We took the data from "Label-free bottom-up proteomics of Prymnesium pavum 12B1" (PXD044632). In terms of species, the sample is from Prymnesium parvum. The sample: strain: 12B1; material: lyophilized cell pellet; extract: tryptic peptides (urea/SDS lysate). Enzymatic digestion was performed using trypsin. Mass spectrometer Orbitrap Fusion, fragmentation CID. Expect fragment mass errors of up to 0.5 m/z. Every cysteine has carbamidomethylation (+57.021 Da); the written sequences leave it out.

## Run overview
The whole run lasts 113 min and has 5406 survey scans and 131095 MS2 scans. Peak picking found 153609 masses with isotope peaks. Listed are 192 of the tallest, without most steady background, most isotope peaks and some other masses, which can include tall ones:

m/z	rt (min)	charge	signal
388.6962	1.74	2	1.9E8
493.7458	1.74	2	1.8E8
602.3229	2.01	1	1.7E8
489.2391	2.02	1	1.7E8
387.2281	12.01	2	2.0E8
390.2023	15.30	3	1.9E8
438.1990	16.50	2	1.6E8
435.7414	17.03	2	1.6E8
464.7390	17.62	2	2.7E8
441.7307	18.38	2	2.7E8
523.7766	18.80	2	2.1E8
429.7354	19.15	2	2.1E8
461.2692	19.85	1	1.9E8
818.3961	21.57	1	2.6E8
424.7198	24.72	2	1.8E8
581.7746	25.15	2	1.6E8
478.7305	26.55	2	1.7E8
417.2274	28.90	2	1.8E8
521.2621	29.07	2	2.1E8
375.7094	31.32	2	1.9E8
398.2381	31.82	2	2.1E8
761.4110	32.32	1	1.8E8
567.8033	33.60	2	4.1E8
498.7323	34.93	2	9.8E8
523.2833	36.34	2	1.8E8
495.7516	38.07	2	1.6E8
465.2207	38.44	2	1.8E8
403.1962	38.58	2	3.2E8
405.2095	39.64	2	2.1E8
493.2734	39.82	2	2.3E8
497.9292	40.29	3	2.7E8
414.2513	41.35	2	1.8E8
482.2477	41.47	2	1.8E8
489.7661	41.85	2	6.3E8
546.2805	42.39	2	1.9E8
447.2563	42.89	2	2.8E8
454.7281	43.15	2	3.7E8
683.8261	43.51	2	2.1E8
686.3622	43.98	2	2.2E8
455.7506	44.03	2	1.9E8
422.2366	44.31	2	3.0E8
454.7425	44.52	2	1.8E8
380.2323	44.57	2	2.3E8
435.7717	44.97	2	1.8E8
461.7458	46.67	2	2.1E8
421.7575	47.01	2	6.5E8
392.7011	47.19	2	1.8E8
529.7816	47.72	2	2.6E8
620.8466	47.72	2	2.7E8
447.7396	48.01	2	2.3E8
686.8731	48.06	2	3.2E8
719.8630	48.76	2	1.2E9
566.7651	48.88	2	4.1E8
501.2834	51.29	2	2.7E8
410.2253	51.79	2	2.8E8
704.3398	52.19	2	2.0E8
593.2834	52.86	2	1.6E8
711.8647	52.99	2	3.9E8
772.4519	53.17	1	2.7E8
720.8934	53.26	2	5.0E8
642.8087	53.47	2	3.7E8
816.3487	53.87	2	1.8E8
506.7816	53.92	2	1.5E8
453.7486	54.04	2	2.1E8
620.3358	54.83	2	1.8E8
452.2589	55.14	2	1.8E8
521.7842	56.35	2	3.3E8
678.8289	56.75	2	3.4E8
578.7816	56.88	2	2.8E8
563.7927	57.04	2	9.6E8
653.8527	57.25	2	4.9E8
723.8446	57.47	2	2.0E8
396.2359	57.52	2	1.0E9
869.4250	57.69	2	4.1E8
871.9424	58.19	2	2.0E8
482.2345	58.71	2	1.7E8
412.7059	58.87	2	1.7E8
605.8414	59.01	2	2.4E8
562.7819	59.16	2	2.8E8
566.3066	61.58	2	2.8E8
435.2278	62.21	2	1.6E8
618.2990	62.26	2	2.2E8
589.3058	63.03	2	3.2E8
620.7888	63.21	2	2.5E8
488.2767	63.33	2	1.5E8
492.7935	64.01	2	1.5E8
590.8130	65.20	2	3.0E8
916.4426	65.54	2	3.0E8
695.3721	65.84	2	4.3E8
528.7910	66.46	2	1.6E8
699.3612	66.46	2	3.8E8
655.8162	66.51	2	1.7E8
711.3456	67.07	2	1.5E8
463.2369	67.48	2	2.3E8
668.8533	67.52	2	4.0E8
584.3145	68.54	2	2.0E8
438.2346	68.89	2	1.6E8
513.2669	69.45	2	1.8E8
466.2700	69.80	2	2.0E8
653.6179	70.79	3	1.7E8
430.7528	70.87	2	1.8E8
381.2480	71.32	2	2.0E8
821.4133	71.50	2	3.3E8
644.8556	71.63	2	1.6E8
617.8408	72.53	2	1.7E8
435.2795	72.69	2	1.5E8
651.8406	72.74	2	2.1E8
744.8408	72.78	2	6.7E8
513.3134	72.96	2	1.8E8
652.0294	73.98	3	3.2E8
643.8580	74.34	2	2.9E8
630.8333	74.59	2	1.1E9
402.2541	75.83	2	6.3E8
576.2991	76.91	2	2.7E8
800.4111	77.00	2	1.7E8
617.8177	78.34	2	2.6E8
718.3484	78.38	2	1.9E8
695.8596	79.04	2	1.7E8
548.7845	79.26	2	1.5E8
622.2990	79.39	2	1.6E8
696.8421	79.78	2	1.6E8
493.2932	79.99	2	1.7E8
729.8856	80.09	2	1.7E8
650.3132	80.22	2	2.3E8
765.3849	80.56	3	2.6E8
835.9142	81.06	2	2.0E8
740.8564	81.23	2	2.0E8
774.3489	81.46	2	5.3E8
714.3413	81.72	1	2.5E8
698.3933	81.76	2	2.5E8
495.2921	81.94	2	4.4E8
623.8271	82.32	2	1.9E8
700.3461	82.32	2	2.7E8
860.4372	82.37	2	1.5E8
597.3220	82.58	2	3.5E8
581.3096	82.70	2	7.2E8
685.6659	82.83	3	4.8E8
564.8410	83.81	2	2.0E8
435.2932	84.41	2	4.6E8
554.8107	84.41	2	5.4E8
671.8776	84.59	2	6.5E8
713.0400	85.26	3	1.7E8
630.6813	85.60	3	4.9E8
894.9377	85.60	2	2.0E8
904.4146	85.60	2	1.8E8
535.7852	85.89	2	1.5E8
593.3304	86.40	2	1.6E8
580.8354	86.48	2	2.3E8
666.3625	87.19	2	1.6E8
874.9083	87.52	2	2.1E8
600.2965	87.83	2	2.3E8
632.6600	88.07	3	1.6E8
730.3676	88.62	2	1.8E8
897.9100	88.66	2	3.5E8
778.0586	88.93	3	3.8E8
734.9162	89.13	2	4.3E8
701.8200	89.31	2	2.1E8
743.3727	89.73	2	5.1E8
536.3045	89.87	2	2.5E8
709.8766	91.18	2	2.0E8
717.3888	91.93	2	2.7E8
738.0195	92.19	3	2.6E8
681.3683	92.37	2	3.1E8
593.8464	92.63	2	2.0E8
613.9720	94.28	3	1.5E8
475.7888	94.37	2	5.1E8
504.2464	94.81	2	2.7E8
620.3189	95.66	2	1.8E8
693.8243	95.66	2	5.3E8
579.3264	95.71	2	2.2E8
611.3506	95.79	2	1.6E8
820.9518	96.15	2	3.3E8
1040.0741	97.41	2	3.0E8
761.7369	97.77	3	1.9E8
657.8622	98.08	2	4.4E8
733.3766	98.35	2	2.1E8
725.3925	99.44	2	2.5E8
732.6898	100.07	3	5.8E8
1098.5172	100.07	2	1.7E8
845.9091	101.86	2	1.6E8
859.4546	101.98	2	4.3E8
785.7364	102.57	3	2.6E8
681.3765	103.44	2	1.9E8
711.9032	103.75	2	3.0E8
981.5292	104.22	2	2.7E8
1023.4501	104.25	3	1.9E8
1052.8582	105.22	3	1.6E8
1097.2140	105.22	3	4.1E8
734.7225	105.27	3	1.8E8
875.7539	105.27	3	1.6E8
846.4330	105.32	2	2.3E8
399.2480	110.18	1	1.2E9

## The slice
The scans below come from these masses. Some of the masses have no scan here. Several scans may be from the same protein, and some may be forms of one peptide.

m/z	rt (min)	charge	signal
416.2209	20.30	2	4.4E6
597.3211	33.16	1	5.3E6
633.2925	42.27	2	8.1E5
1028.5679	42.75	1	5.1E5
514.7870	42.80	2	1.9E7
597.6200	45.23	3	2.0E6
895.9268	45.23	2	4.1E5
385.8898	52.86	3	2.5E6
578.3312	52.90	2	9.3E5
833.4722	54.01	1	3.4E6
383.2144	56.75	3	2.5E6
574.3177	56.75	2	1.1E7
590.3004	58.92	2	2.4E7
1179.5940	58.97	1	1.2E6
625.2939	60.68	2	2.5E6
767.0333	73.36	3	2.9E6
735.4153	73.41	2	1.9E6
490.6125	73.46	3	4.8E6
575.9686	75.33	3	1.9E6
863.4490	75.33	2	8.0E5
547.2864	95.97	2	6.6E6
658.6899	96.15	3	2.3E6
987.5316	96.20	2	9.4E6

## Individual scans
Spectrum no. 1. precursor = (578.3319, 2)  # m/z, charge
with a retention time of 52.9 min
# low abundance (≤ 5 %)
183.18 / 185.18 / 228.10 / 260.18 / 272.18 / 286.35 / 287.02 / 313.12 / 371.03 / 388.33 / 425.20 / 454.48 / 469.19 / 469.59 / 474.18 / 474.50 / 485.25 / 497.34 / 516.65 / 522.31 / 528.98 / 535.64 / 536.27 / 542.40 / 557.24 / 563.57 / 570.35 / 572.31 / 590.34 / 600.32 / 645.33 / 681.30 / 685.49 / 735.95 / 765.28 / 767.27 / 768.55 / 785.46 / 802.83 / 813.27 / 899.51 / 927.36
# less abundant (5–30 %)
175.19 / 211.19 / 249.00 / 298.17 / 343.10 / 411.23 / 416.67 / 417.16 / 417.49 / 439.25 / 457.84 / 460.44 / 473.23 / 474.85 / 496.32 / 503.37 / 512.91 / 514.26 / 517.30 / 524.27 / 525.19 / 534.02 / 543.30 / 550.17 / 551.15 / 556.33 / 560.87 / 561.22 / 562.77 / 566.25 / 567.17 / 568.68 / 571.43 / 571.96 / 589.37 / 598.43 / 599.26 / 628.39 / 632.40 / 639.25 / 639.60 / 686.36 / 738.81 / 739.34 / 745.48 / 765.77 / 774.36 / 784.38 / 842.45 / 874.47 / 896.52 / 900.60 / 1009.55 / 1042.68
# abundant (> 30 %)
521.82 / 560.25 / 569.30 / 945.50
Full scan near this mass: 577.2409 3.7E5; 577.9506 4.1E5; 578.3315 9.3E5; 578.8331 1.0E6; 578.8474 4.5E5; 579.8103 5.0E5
Candidate: LPAELDEKLK
Match probability: 99%
Alternatives: none
Interpreted peaks: 183.18 a2; 211.19 b2; 260.18 y2; 388.33 y3; 411.23 b4; 473.23 y8^2; 512.91 y9-H2O^2; 517.30 y4; 521.82 y9^2; 524.27 b5; 569.30 prec-H2O^2; 632.40 y5; 639.25 b6; 745.48 y6; 874.47 y7; 896.52 b8; 945.50 y8; 1009.55 b9

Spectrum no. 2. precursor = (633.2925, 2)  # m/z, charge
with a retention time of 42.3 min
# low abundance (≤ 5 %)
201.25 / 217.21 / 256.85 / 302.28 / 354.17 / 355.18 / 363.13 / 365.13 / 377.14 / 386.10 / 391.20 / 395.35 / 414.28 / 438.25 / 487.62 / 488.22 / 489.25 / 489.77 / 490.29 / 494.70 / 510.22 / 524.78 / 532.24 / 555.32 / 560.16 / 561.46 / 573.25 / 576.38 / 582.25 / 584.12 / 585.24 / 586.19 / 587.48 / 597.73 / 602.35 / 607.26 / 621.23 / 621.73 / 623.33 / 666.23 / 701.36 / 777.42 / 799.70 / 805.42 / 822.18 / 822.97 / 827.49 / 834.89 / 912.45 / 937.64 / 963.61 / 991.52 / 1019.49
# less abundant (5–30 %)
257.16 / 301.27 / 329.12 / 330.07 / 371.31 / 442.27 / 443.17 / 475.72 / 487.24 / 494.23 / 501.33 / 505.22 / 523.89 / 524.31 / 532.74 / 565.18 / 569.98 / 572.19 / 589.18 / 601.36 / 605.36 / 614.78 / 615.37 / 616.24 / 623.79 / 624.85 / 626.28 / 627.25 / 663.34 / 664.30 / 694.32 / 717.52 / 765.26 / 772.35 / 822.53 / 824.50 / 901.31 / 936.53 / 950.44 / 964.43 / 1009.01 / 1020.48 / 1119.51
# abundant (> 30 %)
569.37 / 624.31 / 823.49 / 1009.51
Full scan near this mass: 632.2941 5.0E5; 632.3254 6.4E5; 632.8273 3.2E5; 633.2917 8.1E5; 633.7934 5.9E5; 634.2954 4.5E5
Candidate: AGQPFAEAEAM[Oxidation]K
Match probability: 99%
Alternatives: none
Interpreted peaks: 257.16 b3; 354.17 b4; 365.13 y3; 494.23 y4; 501.33 b5; 505.22 y9^2; 555.32 b6-NH3; 565.18 y5; 569.37 y10^2; 572.19 b6; 573.25 b6 iso1; 624.31 prec-H2O^2; 694.32 y6; 701.36 b7; 765.26 y7; 772.35 b8; 912.45 y8; 991.52 y9-H2O; 1009.51 y9

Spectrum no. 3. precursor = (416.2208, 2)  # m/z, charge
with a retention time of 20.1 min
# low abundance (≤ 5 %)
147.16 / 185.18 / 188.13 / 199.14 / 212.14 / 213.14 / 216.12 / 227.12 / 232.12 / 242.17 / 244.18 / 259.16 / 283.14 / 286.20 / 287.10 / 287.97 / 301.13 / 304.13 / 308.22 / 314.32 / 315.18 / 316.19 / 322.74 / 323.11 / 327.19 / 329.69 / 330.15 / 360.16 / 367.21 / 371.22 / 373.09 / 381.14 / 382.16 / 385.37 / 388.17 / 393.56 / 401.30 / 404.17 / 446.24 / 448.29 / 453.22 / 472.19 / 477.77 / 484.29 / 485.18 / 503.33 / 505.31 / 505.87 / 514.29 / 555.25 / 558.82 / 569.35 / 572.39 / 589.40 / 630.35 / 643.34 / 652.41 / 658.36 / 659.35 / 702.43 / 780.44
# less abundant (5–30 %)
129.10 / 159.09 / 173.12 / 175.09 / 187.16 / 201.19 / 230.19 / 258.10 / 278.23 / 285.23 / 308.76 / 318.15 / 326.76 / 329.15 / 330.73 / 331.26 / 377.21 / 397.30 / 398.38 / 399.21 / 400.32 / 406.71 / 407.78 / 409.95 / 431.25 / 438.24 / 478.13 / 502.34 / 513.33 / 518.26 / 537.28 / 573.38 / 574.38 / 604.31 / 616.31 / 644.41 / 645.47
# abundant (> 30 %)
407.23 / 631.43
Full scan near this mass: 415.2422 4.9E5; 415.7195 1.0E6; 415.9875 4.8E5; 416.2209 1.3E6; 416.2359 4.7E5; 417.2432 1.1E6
Candidate: DAAAALGNK selected as M+1
Match probability: 99%
Alternatives: none
Interpreted peaks: 129.10 y1-H2O; 147.16 y1; 159.09 a2; 187.16 b2; 230.19 a3; 244.18 y2-NH3; 258.10 b3; 318.15 y3; 329.15 b4; 400.32 b5; 406.71 prec-H2O^2; 431.25 y4; 502.34 y5; 503.33 y5 iso1; 513.33 b6; 573.38 y6; 644.41 y7; 645.47 y7 iso1

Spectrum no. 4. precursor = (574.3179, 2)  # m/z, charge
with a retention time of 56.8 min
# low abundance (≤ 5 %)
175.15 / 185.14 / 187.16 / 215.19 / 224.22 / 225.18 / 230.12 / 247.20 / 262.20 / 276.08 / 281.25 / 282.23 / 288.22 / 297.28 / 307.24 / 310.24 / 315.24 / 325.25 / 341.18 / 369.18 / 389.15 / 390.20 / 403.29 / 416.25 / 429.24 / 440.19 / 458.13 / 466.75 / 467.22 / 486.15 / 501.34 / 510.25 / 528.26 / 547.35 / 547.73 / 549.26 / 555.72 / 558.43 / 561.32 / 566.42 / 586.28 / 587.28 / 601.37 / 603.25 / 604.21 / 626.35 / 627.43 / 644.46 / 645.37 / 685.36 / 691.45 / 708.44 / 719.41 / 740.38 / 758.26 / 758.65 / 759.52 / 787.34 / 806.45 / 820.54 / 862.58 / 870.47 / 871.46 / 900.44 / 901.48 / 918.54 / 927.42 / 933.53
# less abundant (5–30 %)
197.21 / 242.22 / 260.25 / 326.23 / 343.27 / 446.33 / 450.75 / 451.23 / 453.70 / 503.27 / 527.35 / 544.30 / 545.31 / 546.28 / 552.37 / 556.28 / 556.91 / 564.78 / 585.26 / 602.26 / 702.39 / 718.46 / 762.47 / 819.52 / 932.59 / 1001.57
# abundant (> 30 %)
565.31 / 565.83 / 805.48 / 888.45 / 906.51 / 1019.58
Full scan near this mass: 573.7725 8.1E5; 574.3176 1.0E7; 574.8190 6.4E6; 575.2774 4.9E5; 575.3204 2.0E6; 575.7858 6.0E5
Candidate: KITPFDGELK
Match probability: 99%
Alternatives: none
Interpreted peaks: 224.22 b2-H2O; 225.18 b2-NH3; 242.22 b2; 260.25 y2; 315.24 a3; 325.25 b3-H2O; 326.23 b3-NH3; 343.27 b3; 429.24 y4-NH3; 446.33 y4; 544.30 y5-NH3; 565.31 prec-H2O^2; 691.45 y6-NH3; 702.39 b6; 759.52 b7; 805.48 y7; 806.45 y7 iso1; 870.47 b8-H2O; 888.45 b8; 906.51 y8; 1001.57 b9; 1019.58 y9

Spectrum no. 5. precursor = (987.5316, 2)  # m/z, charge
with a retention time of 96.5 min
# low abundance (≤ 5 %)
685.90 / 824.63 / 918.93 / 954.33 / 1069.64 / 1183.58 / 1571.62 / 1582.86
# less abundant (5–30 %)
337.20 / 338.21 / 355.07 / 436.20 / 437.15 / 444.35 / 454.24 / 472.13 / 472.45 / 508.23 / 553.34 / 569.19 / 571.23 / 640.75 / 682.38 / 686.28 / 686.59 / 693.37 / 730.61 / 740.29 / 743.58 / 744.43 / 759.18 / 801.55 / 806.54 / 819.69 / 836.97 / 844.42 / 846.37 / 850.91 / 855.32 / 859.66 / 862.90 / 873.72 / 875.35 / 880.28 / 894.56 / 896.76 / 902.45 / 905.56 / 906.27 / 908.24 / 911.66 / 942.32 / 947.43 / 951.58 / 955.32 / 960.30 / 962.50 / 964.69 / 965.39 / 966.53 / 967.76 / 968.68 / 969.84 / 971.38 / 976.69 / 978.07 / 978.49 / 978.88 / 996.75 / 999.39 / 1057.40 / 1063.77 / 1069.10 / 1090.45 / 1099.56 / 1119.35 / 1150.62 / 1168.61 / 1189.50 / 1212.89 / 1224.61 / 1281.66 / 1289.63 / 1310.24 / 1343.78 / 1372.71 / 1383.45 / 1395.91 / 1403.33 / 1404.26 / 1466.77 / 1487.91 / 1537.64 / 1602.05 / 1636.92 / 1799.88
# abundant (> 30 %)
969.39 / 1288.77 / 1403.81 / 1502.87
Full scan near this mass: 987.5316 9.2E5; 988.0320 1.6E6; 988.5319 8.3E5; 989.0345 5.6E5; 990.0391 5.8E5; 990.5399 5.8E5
Candidate: SVSVVVDPQSAVINAAVYR
Match probability: 99%
Alternatives: none
Interpreted peaks: 338.21 y2; 355.07 b4-H2O; 437.15 y3; 444.35 a5; 454.24 b5-H2O; 472.45 b5; 508.23 y4; 553.34 b6-H2O; 571.23 b6; 686.59 b7; 693.37 y6; 801.55 y15^2; 806.54 y7; 850.91 y16^2; 894.56 b9-NH3 or y17^2; 905.56 y8; 911.66 b9; 976.69 y9; 978.49 prec-H2O^2; 1063.77 y10; 1069.64 b11; 1150.62 b12-H2O; 1168.61 b12; 1281.66 b13; 1288.77 y12; 1289.63 y12 iso1; 1395.91 b14; 1403.81 y13; 1466.77 b15; 1502.87 y14; 1602.05 y15; 1636.92 b17; 1799.88 b18

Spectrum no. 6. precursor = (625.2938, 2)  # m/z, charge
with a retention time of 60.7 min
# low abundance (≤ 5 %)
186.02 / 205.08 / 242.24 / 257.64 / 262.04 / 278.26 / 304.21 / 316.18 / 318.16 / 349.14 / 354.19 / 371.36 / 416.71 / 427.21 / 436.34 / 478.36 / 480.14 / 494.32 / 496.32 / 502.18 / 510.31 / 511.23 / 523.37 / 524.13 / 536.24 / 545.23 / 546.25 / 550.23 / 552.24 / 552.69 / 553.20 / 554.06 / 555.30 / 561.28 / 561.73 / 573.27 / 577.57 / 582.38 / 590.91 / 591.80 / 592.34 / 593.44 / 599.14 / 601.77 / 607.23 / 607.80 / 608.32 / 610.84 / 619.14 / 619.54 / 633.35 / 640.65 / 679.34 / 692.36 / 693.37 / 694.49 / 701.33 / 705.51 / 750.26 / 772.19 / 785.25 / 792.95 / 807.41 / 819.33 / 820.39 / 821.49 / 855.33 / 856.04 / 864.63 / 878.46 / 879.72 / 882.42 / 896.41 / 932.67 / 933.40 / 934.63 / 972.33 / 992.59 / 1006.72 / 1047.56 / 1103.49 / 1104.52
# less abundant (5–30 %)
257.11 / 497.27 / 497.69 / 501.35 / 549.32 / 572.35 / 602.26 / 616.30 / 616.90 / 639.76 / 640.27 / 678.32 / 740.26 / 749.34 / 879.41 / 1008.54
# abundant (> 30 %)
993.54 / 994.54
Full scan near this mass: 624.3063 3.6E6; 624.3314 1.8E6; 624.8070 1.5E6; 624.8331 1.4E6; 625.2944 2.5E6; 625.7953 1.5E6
Compared with scan 2, this peptide measures about 16.00 Da lighter. Shared peaks include scan 2's b3, b4, b5, b6 and b7. Shifted by that mass: that scan's y3 to 349.14, y4 to 478.36, y5 to 549.32, y6 to 678.32, y7 to 749.34.
Candidate: AGQPFAEAEAMK
Match probability: 99%
Alternatives: none
Interpreted peaks: 257.11 b3; 349.14 y3; 354.19 b4; 478.36 y4; 497.27 y9^2; 501.35 b5; 502.18 b5 iso1; 549.32 y5; 550.23 y5 iso1; 572.35 b6; 573.27 b6 iso1; 616.30 prec-H2O^2; 678.32 y6; 679.34 y6 iso1; 701.33 b7; 749.34 y7; 750.26 y7 iso1; 878.46 y8-H2O; 879.41 y8-NH3; 896.41 y8; 993.54 y9; 994.54 y9 iso1

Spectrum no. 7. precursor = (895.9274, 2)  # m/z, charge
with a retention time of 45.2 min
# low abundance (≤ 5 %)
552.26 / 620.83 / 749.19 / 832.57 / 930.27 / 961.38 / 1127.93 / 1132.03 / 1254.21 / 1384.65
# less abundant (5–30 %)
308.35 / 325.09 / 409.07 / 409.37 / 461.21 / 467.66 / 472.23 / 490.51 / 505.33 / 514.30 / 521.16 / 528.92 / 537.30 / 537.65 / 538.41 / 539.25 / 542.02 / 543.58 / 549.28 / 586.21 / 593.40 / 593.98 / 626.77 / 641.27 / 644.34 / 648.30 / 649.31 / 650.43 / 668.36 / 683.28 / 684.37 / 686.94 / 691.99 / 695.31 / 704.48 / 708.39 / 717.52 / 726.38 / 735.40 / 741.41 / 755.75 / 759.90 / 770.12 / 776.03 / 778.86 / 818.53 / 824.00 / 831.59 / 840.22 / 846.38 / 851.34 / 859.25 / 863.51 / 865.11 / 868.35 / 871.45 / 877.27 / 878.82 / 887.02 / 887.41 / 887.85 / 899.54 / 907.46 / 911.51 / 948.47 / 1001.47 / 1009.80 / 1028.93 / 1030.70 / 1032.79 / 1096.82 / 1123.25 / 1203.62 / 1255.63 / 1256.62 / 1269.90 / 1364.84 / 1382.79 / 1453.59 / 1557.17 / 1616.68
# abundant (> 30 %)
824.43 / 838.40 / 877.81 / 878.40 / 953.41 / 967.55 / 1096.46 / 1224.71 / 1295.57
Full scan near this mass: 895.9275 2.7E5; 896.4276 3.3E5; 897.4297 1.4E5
Candidate: YASSSAKEESTLQAYR
Match probability: 99%
Alternatives: none
Interpreted peaks: 409.07 b4 or y3; 537.30 y4; 549.28 b6-H2O; 648.30 y11^2; 650.43 y5; 695.31 b7; 735.40 y13^2; 778.86 y14^2; 824.43 b8; 838.40 y7; 887.02 prec-H2O^2; 953.41 b9; 967.55 y8; 1096.46 y9; 1224.71 y10; 1295.57 y11; 1382.79 y12 or b13; 1453.59 b14; 1616.68 b15

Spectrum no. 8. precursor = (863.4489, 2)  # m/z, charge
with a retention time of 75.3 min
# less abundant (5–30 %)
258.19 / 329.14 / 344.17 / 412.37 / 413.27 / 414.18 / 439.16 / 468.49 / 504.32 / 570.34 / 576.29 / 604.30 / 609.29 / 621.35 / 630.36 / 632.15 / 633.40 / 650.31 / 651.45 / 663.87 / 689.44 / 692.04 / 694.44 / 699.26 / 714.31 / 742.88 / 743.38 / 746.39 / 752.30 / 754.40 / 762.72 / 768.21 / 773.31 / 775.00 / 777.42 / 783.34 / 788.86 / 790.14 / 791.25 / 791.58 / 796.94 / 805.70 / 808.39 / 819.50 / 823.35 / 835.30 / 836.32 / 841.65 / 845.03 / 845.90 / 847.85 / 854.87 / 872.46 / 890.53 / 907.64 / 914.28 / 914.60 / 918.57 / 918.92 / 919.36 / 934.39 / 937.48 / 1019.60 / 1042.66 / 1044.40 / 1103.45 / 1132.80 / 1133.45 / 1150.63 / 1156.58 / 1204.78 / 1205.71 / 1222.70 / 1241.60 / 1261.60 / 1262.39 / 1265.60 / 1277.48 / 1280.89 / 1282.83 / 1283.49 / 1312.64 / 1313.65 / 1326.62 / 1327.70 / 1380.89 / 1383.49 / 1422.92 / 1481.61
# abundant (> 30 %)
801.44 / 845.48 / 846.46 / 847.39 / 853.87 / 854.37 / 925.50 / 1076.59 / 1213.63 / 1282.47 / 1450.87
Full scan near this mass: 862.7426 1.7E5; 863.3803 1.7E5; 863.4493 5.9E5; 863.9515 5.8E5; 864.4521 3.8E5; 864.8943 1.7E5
Candidate: DAAAALGNKLPAELDEK
Match probability: 99%
Alternatives: none
Interpreted peaks: 258.19 b3; 329.14 b4; 504.32 y4; 570.34 b7; 633.40 y5; 663.87 y12^2; 783.34 y7-H2O; 801.44 y7; 854.37 prec-H2O^2; 914.60 y8; 925.50 b10; 1042.66 y9; 1076.59 b12-NH3; 1156.58 y10; 1213.63 y11; 1222.70 b13; 1326.62 y12; 1327.70 y12 iso1; 1450.87 b15

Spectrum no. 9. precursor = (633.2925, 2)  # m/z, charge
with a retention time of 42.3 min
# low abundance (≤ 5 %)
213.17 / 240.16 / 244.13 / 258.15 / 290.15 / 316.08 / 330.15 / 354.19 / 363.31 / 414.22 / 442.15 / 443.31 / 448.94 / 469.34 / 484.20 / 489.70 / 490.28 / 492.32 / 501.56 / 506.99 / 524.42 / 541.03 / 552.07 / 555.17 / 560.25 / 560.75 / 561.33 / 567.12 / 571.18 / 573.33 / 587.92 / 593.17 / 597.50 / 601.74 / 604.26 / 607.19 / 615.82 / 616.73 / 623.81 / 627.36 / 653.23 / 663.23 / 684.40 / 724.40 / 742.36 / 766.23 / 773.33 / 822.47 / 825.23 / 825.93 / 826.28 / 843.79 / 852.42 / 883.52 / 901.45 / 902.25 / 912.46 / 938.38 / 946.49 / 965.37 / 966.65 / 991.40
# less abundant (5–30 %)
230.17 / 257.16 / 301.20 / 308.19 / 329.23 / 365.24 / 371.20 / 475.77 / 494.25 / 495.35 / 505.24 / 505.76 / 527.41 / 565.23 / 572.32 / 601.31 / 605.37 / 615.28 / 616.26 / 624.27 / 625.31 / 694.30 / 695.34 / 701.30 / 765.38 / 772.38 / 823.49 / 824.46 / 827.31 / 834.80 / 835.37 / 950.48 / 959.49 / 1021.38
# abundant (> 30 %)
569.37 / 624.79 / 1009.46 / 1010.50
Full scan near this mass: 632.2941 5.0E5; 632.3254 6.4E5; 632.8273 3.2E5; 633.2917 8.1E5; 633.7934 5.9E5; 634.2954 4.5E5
The same precursor as scan 2 and at about the same time. Shared peaks include that scan's y4, y5, y6, y7, y8, y9, y9^2 and y10^2.
Candidate: AGQPFAEAEAM[Oxidation]K
Match probability: 99%
Alternatives: none
Interpreted peaks: 240.16 b3-NH3; 257.16 b3; 354.19 b4; 365.24 y3; 484.20 b5-NH3; 494.25 y4; 505.24 y9^2; 565.23 y5; 569.37 y10^2; 572.32 b6; 573.33 b6 iso1; 624.79 prec-H2O^2; 684.40 b7-NH3; 694.30 y6; 701.30 b7; 765.38 y7; 766.23 y7 iso1; 772.38 b8; 773.33 b8 iso1; 901.45 b9; 912.46 y8; 1009.46 y9; 1010.50 y9 iso1

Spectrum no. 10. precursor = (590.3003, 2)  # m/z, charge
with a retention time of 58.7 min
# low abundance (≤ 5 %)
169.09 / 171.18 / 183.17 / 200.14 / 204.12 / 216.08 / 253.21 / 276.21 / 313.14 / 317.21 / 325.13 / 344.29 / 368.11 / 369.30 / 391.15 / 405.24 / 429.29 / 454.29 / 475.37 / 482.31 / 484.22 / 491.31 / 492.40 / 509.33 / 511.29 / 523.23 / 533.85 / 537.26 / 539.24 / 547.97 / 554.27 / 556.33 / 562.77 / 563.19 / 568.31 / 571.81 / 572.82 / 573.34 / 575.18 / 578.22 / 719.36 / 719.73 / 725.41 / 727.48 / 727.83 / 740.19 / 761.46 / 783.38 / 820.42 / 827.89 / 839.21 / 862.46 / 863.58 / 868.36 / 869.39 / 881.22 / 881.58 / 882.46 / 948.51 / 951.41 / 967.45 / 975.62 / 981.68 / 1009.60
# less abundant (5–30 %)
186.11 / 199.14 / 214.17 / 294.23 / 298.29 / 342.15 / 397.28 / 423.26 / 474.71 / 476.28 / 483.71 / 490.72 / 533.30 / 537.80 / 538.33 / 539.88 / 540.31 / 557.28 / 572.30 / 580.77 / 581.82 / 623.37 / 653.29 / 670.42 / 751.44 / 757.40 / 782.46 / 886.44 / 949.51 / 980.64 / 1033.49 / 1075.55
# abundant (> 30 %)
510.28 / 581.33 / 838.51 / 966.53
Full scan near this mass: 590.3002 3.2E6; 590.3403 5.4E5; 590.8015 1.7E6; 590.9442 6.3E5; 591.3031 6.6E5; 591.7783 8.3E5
Candidate: NVQSQISEFK
Match probability: 99%
Alternatives: none
Interpreted peaks: 186.11 a2; 214.17 b2; 294.23 y2; 342.15 b3; 405.24 y3-H2O; 423.26 y3; 429.29 b4; 483.71 y8^2; 510.28 y4; 511.29 y4 iso1; 533.30 y9^2; 540.31 b5-NH3; 557.28 b5; 581.33 prec-H2O^2; 623.37 y5; 653.29 b6-NH3; 670.42 b6; 751.44 y6; 757.40 b7; 838.51 y7; 868.36 b8-H2O; 886.44 b8; 948.51 y8-H2O; 949.51 y8-NH3; 966.53 y8; 967.45 y8 iso1; 1033.49 b9

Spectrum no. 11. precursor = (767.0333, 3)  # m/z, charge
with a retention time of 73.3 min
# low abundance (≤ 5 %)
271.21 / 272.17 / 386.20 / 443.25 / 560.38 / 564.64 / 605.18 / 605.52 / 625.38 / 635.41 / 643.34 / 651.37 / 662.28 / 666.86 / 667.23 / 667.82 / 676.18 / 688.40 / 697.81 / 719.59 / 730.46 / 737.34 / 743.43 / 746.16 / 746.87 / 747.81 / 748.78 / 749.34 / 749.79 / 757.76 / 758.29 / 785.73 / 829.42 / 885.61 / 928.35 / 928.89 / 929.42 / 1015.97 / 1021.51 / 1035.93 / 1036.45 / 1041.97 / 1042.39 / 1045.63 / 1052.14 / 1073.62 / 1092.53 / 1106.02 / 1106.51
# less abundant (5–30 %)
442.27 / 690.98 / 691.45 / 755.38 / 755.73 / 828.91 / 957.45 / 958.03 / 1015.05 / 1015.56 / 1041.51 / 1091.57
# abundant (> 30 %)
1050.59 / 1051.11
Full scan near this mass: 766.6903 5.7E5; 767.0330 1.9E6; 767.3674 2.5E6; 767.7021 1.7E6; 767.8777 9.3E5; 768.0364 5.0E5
Candidate: AQADGSLYVAYGTENHQLYAK
Match probability: 99%
Alternatives: none
Interpreted peaks: 386.20 b4; 442.27 y11^3; 697.81 y12^2; 828.91 y14^2; 885.61 y15^2; 928.89 y16^2; 957.45 y17^2; 1015.05 y18^2; 1050.59 y19^2

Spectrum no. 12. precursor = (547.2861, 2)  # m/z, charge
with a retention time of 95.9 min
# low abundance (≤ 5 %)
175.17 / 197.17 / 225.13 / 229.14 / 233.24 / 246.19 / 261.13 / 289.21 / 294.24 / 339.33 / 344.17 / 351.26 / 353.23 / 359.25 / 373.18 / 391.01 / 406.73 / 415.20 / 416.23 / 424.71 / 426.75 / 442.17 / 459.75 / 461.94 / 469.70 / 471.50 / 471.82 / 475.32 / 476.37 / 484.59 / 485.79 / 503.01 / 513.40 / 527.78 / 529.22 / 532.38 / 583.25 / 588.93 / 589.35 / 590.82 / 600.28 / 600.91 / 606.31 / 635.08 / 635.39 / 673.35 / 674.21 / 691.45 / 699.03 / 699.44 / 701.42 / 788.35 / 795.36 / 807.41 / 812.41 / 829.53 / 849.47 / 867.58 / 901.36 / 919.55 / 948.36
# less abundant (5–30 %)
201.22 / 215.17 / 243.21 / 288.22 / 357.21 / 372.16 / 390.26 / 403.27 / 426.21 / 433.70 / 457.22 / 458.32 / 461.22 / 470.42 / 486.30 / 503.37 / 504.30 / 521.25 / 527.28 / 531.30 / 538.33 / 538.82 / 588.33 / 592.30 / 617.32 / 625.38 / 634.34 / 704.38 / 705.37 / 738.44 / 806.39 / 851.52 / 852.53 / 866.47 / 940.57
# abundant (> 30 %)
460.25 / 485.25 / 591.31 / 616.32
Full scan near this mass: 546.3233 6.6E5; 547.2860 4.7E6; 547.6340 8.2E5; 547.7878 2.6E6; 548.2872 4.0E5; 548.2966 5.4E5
Candidate: ELFIMGDIR
Match probability: 99%
Alternatives: none
Interpreted peaks: 175.17 y1; 215.17 a2; 225.13 b2-H2O; 243.21 b2; 288.22 y2; 372.16 b3-H2O; 390.26 b3; 403.27 y3; 426.21 y7^2; 442.17 y4-H2O; 460.25 y4; 461.22 y4 iso1; 475.32 a4; 485.25 b4-H2O; 503.37 b4; 504.30 b4 iso1; 538.33 prec-H2O^2; 591.31 y5; 592.30 y5 iso1; 606.31 a5; 616.32 b5-H2O; 617.32 b5-H2O iso1; 634.34 b5; 673.35 b6-H2O; 704.38 y6; 705.37 y6 iso1; 806.39 b7; 807.41 b7 iso1; 851.52 y7; 852.53 y7 iso1

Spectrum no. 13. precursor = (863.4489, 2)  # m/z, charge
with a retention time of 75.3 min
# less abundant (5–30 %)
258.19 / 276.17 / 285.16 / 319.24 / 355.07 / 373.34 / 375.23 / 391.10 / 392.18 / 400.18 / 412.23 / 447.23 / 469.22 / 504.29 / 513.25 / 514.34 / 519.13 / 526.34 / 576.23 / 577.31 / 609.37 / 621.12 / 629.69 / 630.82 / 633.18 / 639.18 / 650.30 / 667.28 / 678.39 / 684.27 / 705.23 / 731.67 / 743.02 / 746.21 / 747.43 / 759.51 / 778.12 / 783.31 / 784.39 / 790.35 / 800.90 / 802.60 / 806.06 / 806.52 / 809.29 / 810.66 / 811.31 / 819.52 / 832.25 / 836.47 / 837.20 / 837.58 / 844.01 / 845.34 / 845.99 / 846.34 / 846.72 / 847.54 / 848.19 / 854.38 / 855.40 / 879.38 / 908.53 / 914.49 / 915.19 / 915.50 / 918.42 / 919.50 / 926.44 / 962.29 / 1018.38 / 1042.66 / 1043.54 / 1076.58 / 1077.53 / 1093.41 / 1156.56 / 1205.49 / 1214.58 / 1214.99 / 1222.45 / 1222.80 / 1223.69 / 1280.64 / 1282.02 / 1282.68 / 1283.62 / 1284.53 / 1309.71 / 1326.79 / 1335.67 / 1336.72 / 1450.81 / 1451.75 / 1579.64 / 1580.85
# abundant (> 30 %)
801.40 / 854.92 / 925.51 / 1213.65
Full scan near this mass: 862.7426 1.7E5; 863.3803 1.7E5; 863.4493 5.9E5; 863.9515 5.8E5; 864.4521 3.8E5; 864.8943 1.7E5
The same precursor as scan 8 and at about the same time. Shared peaks include that scan's y4, y5, y7, y8, y9, y10, y11 and y12.
Candidate: DAAAALGNKLPAELDEK
Match probability: 99%
Alternatives: none
Interpreted peaks: 258.19 b3 or y2-H2O; 276.17 y2; 391.10 y3; 400.18 b5; 504.29 y4; 513.25 b6; 633.18 y5; 667.28 b8-NH3; 684.27 b8; 801.40 y7; 802.60 y7 iso1; 806.06 y16^2; 854.92 prec-H2O^2; 908.53 b10-NH3; 914.49 y8; 925.51 b10; 926.44 b10 iso1; 1042.66 y9; 1043.54 y9 iso1; 1076.58 b12-NH3; 1077.53 b12-NH3 iso1; 1156.56 y10; 1213.65 y11; 1214.58 y11 iso1; 1309.71 y12-NH3; 1326.79 y12; 1335.67 b14; 1336.72 b14 iso1; 1450.81 b15 or y14-H2O

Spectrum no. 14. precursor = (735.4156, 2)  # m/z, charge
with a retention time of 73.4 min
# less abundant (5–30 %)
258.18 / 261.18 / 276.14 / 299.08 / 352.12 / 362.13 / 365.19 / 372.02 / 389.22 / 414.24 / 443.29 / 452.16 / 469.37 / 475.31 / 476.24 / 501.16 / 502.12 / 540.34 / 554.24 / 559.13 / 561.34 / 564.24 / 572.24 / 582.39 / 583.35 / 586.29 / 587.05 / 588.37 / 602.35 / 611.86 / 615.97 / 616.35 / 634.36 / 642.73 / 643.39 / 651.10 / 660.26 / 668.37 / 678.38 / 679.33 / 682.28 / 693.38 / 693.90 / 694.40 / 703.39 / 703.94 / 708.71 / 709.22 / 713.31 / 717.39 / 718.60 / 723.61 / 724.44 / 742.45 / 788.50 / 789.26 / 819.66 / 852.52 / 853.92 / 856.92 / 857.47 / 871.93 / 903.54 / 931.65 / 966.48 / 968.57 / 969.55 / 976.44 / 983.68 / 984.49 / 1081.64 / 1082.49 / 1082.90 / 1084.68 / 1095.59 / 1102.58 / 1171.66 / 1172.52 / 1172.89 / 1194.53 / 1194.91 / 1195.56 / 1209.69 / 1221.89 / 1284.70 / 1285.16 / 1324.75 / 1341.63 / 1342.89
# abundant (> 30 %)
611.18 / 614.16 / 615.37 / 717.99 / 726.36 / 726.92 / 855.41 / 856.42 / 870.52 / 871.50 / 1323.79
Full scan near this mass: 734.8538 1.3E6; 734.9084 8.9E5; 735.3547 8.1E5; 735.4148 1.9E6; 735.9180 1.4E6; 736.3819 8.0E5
Candidate: GQLSTLPLRDLEK
Match probability: 99%
Alternatives: none
Interpreted peaks: 258.18 y2-H2O; 276.14 y2; 299.08 b3; 389.22 y3; 469.37 b5-H2O; 582.39 b6-H2O; 660.26 y5; 679.33 b7-H2O; 726.36 prec-H2O^2; 852.52 y7-H2O; 870.52 y7; 871.50 y7 iso1; 966.48 b9 or y8-NH3; 983.68 y8; 984.49 y8 iso1; 1081.64 b10; 1082.49 b10 iso1; 1084.68 y9; 1171.66 y10; 1284.70 y11; 1323.79 b12; 1324.75 b12 iso1

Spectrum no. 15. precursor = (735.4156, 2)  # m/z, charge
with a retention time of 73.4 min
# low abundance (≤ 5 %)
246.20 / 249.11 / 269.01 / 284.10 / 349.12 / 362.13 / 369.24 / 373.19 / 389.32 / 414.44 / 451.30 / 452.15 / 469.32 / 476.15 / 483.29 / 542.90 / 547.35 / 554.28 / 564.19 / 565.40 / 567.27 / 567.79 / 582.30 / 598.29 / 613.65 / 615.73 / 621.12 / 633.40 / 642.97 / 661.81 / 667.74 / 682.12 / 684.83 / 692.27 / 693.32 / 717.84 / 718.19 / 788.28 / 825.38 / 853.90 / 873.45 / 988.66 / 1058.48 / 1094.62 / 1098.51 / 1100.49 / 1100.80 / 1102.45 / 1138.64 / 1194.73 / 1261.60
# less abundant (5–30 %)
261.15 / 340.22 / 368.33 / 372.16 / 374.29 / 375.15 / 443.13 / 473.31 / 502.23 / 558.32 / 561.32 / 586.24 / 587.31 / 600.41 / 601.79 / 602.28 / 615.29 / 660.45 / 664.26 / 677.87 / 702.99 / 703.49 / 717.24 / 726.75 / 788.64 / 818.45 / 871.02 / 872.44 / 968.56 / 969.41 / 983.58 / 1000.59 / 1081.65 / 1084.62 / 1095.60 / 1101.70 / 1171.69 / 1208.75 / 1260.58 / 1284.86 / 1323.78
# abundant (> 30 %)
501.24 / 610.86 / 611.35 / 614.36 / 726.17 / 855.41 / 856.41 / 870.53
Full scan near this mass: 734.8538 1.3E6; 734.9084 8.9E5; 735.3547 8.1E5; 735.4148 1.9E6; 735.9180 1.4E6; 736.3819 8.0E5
Same precursor as scan 14 and at about the same time. Recurring here: that scan's b12, y3, y5, y7, y8, y9, y10 and y11.
Candidate: GQLSTLPLRDLEK
Match probability: 99%
Alternatives: none
Interpreted peaks: 372.16 y3-NH3; 389.32 y3; 469.32 b5-H2O; 582.30 b6-H2O; 586.24 y10^2; 600.41 b6; 660.45 y5; 726.17 prec-H2O^2; 870.53 y7; 983.58 y8; 1081.65 b10; 1084.62 y9; 1171.69 y10; 1194.73 b11; 1284.86 y11; 1323.78 b12

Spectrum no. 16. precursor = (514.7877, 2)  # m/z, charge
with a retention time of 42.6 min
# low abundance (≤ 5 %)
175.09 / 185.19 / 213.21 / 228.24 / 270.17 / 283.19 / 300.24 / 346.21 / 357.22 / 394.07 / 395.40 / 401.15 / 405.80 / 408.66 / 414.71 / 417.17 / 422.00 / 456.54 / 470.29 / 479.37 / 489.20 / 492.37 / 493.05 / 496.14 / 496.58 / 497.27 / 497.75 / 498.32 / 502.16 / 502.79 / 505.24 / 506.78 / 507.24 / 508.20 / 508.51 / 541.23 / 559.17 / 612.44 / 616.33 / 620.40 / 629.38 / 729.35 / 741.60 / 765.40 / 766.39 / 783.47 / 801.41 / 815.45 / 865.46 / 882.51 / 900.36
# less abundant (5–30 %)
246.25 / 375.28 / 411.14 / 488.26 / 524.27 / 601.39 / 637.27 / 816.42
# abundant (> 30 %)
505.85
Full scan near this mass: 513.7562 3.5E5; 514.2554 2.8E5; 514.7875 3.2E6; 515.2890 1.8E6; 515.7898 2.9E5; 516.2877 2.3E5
Candidate: QGNQLIEVK
Match probability: 99%
Alternatives: none
Interpreted peaks: 246.25 y2; 300.24 b3; 357.22 y3-H2O; 375.28 y3; 411.14 b4-NH3; 488.26 y4; 489.20 y4 iso1; 505.85 prec-H2O^2; 524.27 b5-NH3; 541.23 b5; 601.39 y5; 637.27 b6-NH3; 765.40 b7-H2O; 766.39 b7-NH3; 783.47 b7; 865.46 b8-NH3

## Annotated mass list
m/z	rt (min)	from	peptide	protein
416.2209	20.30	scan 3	DAAAALGNK selected as M+1	Acetyl-CoA carboxylase (A0AB34IBJ9)
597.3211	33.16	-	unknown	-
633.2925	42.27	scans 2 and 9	AGQPFAEAEAM[Oxidation]K	Acetyl-CoA carboxylase (A0AB34IBJ9)
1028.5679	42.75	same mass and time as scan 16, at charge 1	QGNQLIEVK	Acetyl-CoA carboxylase (A0AB34IBJ9)
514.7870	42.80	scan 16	QGNQLIEVK	Acetyl-CoA carboxylase (A0AB34IBJ9)
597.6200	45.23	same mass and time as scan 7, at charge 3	YASSSAKEESTLQAYR	Acetyl-CoA carboxylase (A0AB34IBJ9)
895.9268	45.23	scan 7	YASSSAKEESTLQAYR	Acetyl-CoA carboxylase (A0AB34IBJ9)
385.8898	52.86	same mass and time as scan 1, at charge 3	LPAELDEKLK	Acetyl-CoA carboxylase (A0AB34IBJ9)
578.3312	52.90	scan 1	LPAELDEKLK	Acetyl-CoA carboxylase (A0AB34IBJ9)
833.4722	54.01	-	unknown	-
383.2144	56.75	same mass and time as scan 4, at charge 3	KITPFDGELK	Acetyl-CoA carboxylase (A0AB34IBJ9)
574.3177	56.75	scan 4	KITPFDGELK	Acetyl-CoA carboxylase (A0AB34IBJ9)
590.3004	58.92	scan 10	NVQSQISEFK	Acetyl-CoA carboxylase (A0AB34IBJ9)
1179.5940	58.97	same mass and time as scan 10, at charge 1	NVQSQISEFK	Acetyl-CoA carboxylase (A0AB34IBJ9)
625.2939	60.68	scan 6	AGQPFAEAEAMK	Acetyl-CoA carboxylase (A0AB34IBJ9)
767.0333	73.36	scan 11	AQADGSLYVAYGTENHQLYAK	Acetyl-CoA carboxylase (A0AB34IBJ9)
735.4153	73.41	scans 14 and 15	GQLSTLPLRDLEK	Acetyl-CoA carboxylase (A0AB34IBJ9)
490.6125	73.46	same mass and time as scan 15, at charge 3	GQLSTLPLRDLEK	Acetyl-CoA carboxylase (A0AB34IBJ9)
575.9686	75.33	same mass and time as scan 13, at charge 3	DAAAALGNKLPAELDEK	Acetyl-CoA carboxylase (A0AB34IBJ9)
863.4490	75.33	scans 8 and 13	DAAAALGNKLPAELDEK	Acetyl-CoA carboxylase (A0AB34IBJ9)
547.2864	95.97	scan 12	ELFIMGDIR	Acetyl-CoA carboxylase (A0AB34IBJ9)
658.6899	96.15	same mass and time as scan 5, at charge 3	SVSVVVDPQSAVINAAVYR	Acetyl-CoA carboxylase (A0AB34IBJ9)
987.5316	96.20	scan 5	SVSVVVDPQSAVINAAVYR	Acetyl-CoA carboxylase (A0AB34IBJ9)

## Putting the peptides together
- Scans 1, 2, 3, 4, 5, 6, 7, 8, 9, 10, 11, 12, 13, 14, 15 and 16: 12 peptides of Acetyl-CoA carboxylase (AB1Y20_014521, A0AB34IBJ9). These scans cover residues 547-555, 588-606, 610-619, 625-637, 665-673, 676-696, 743-754, 796-821 and 861-879 of its 2184 residues.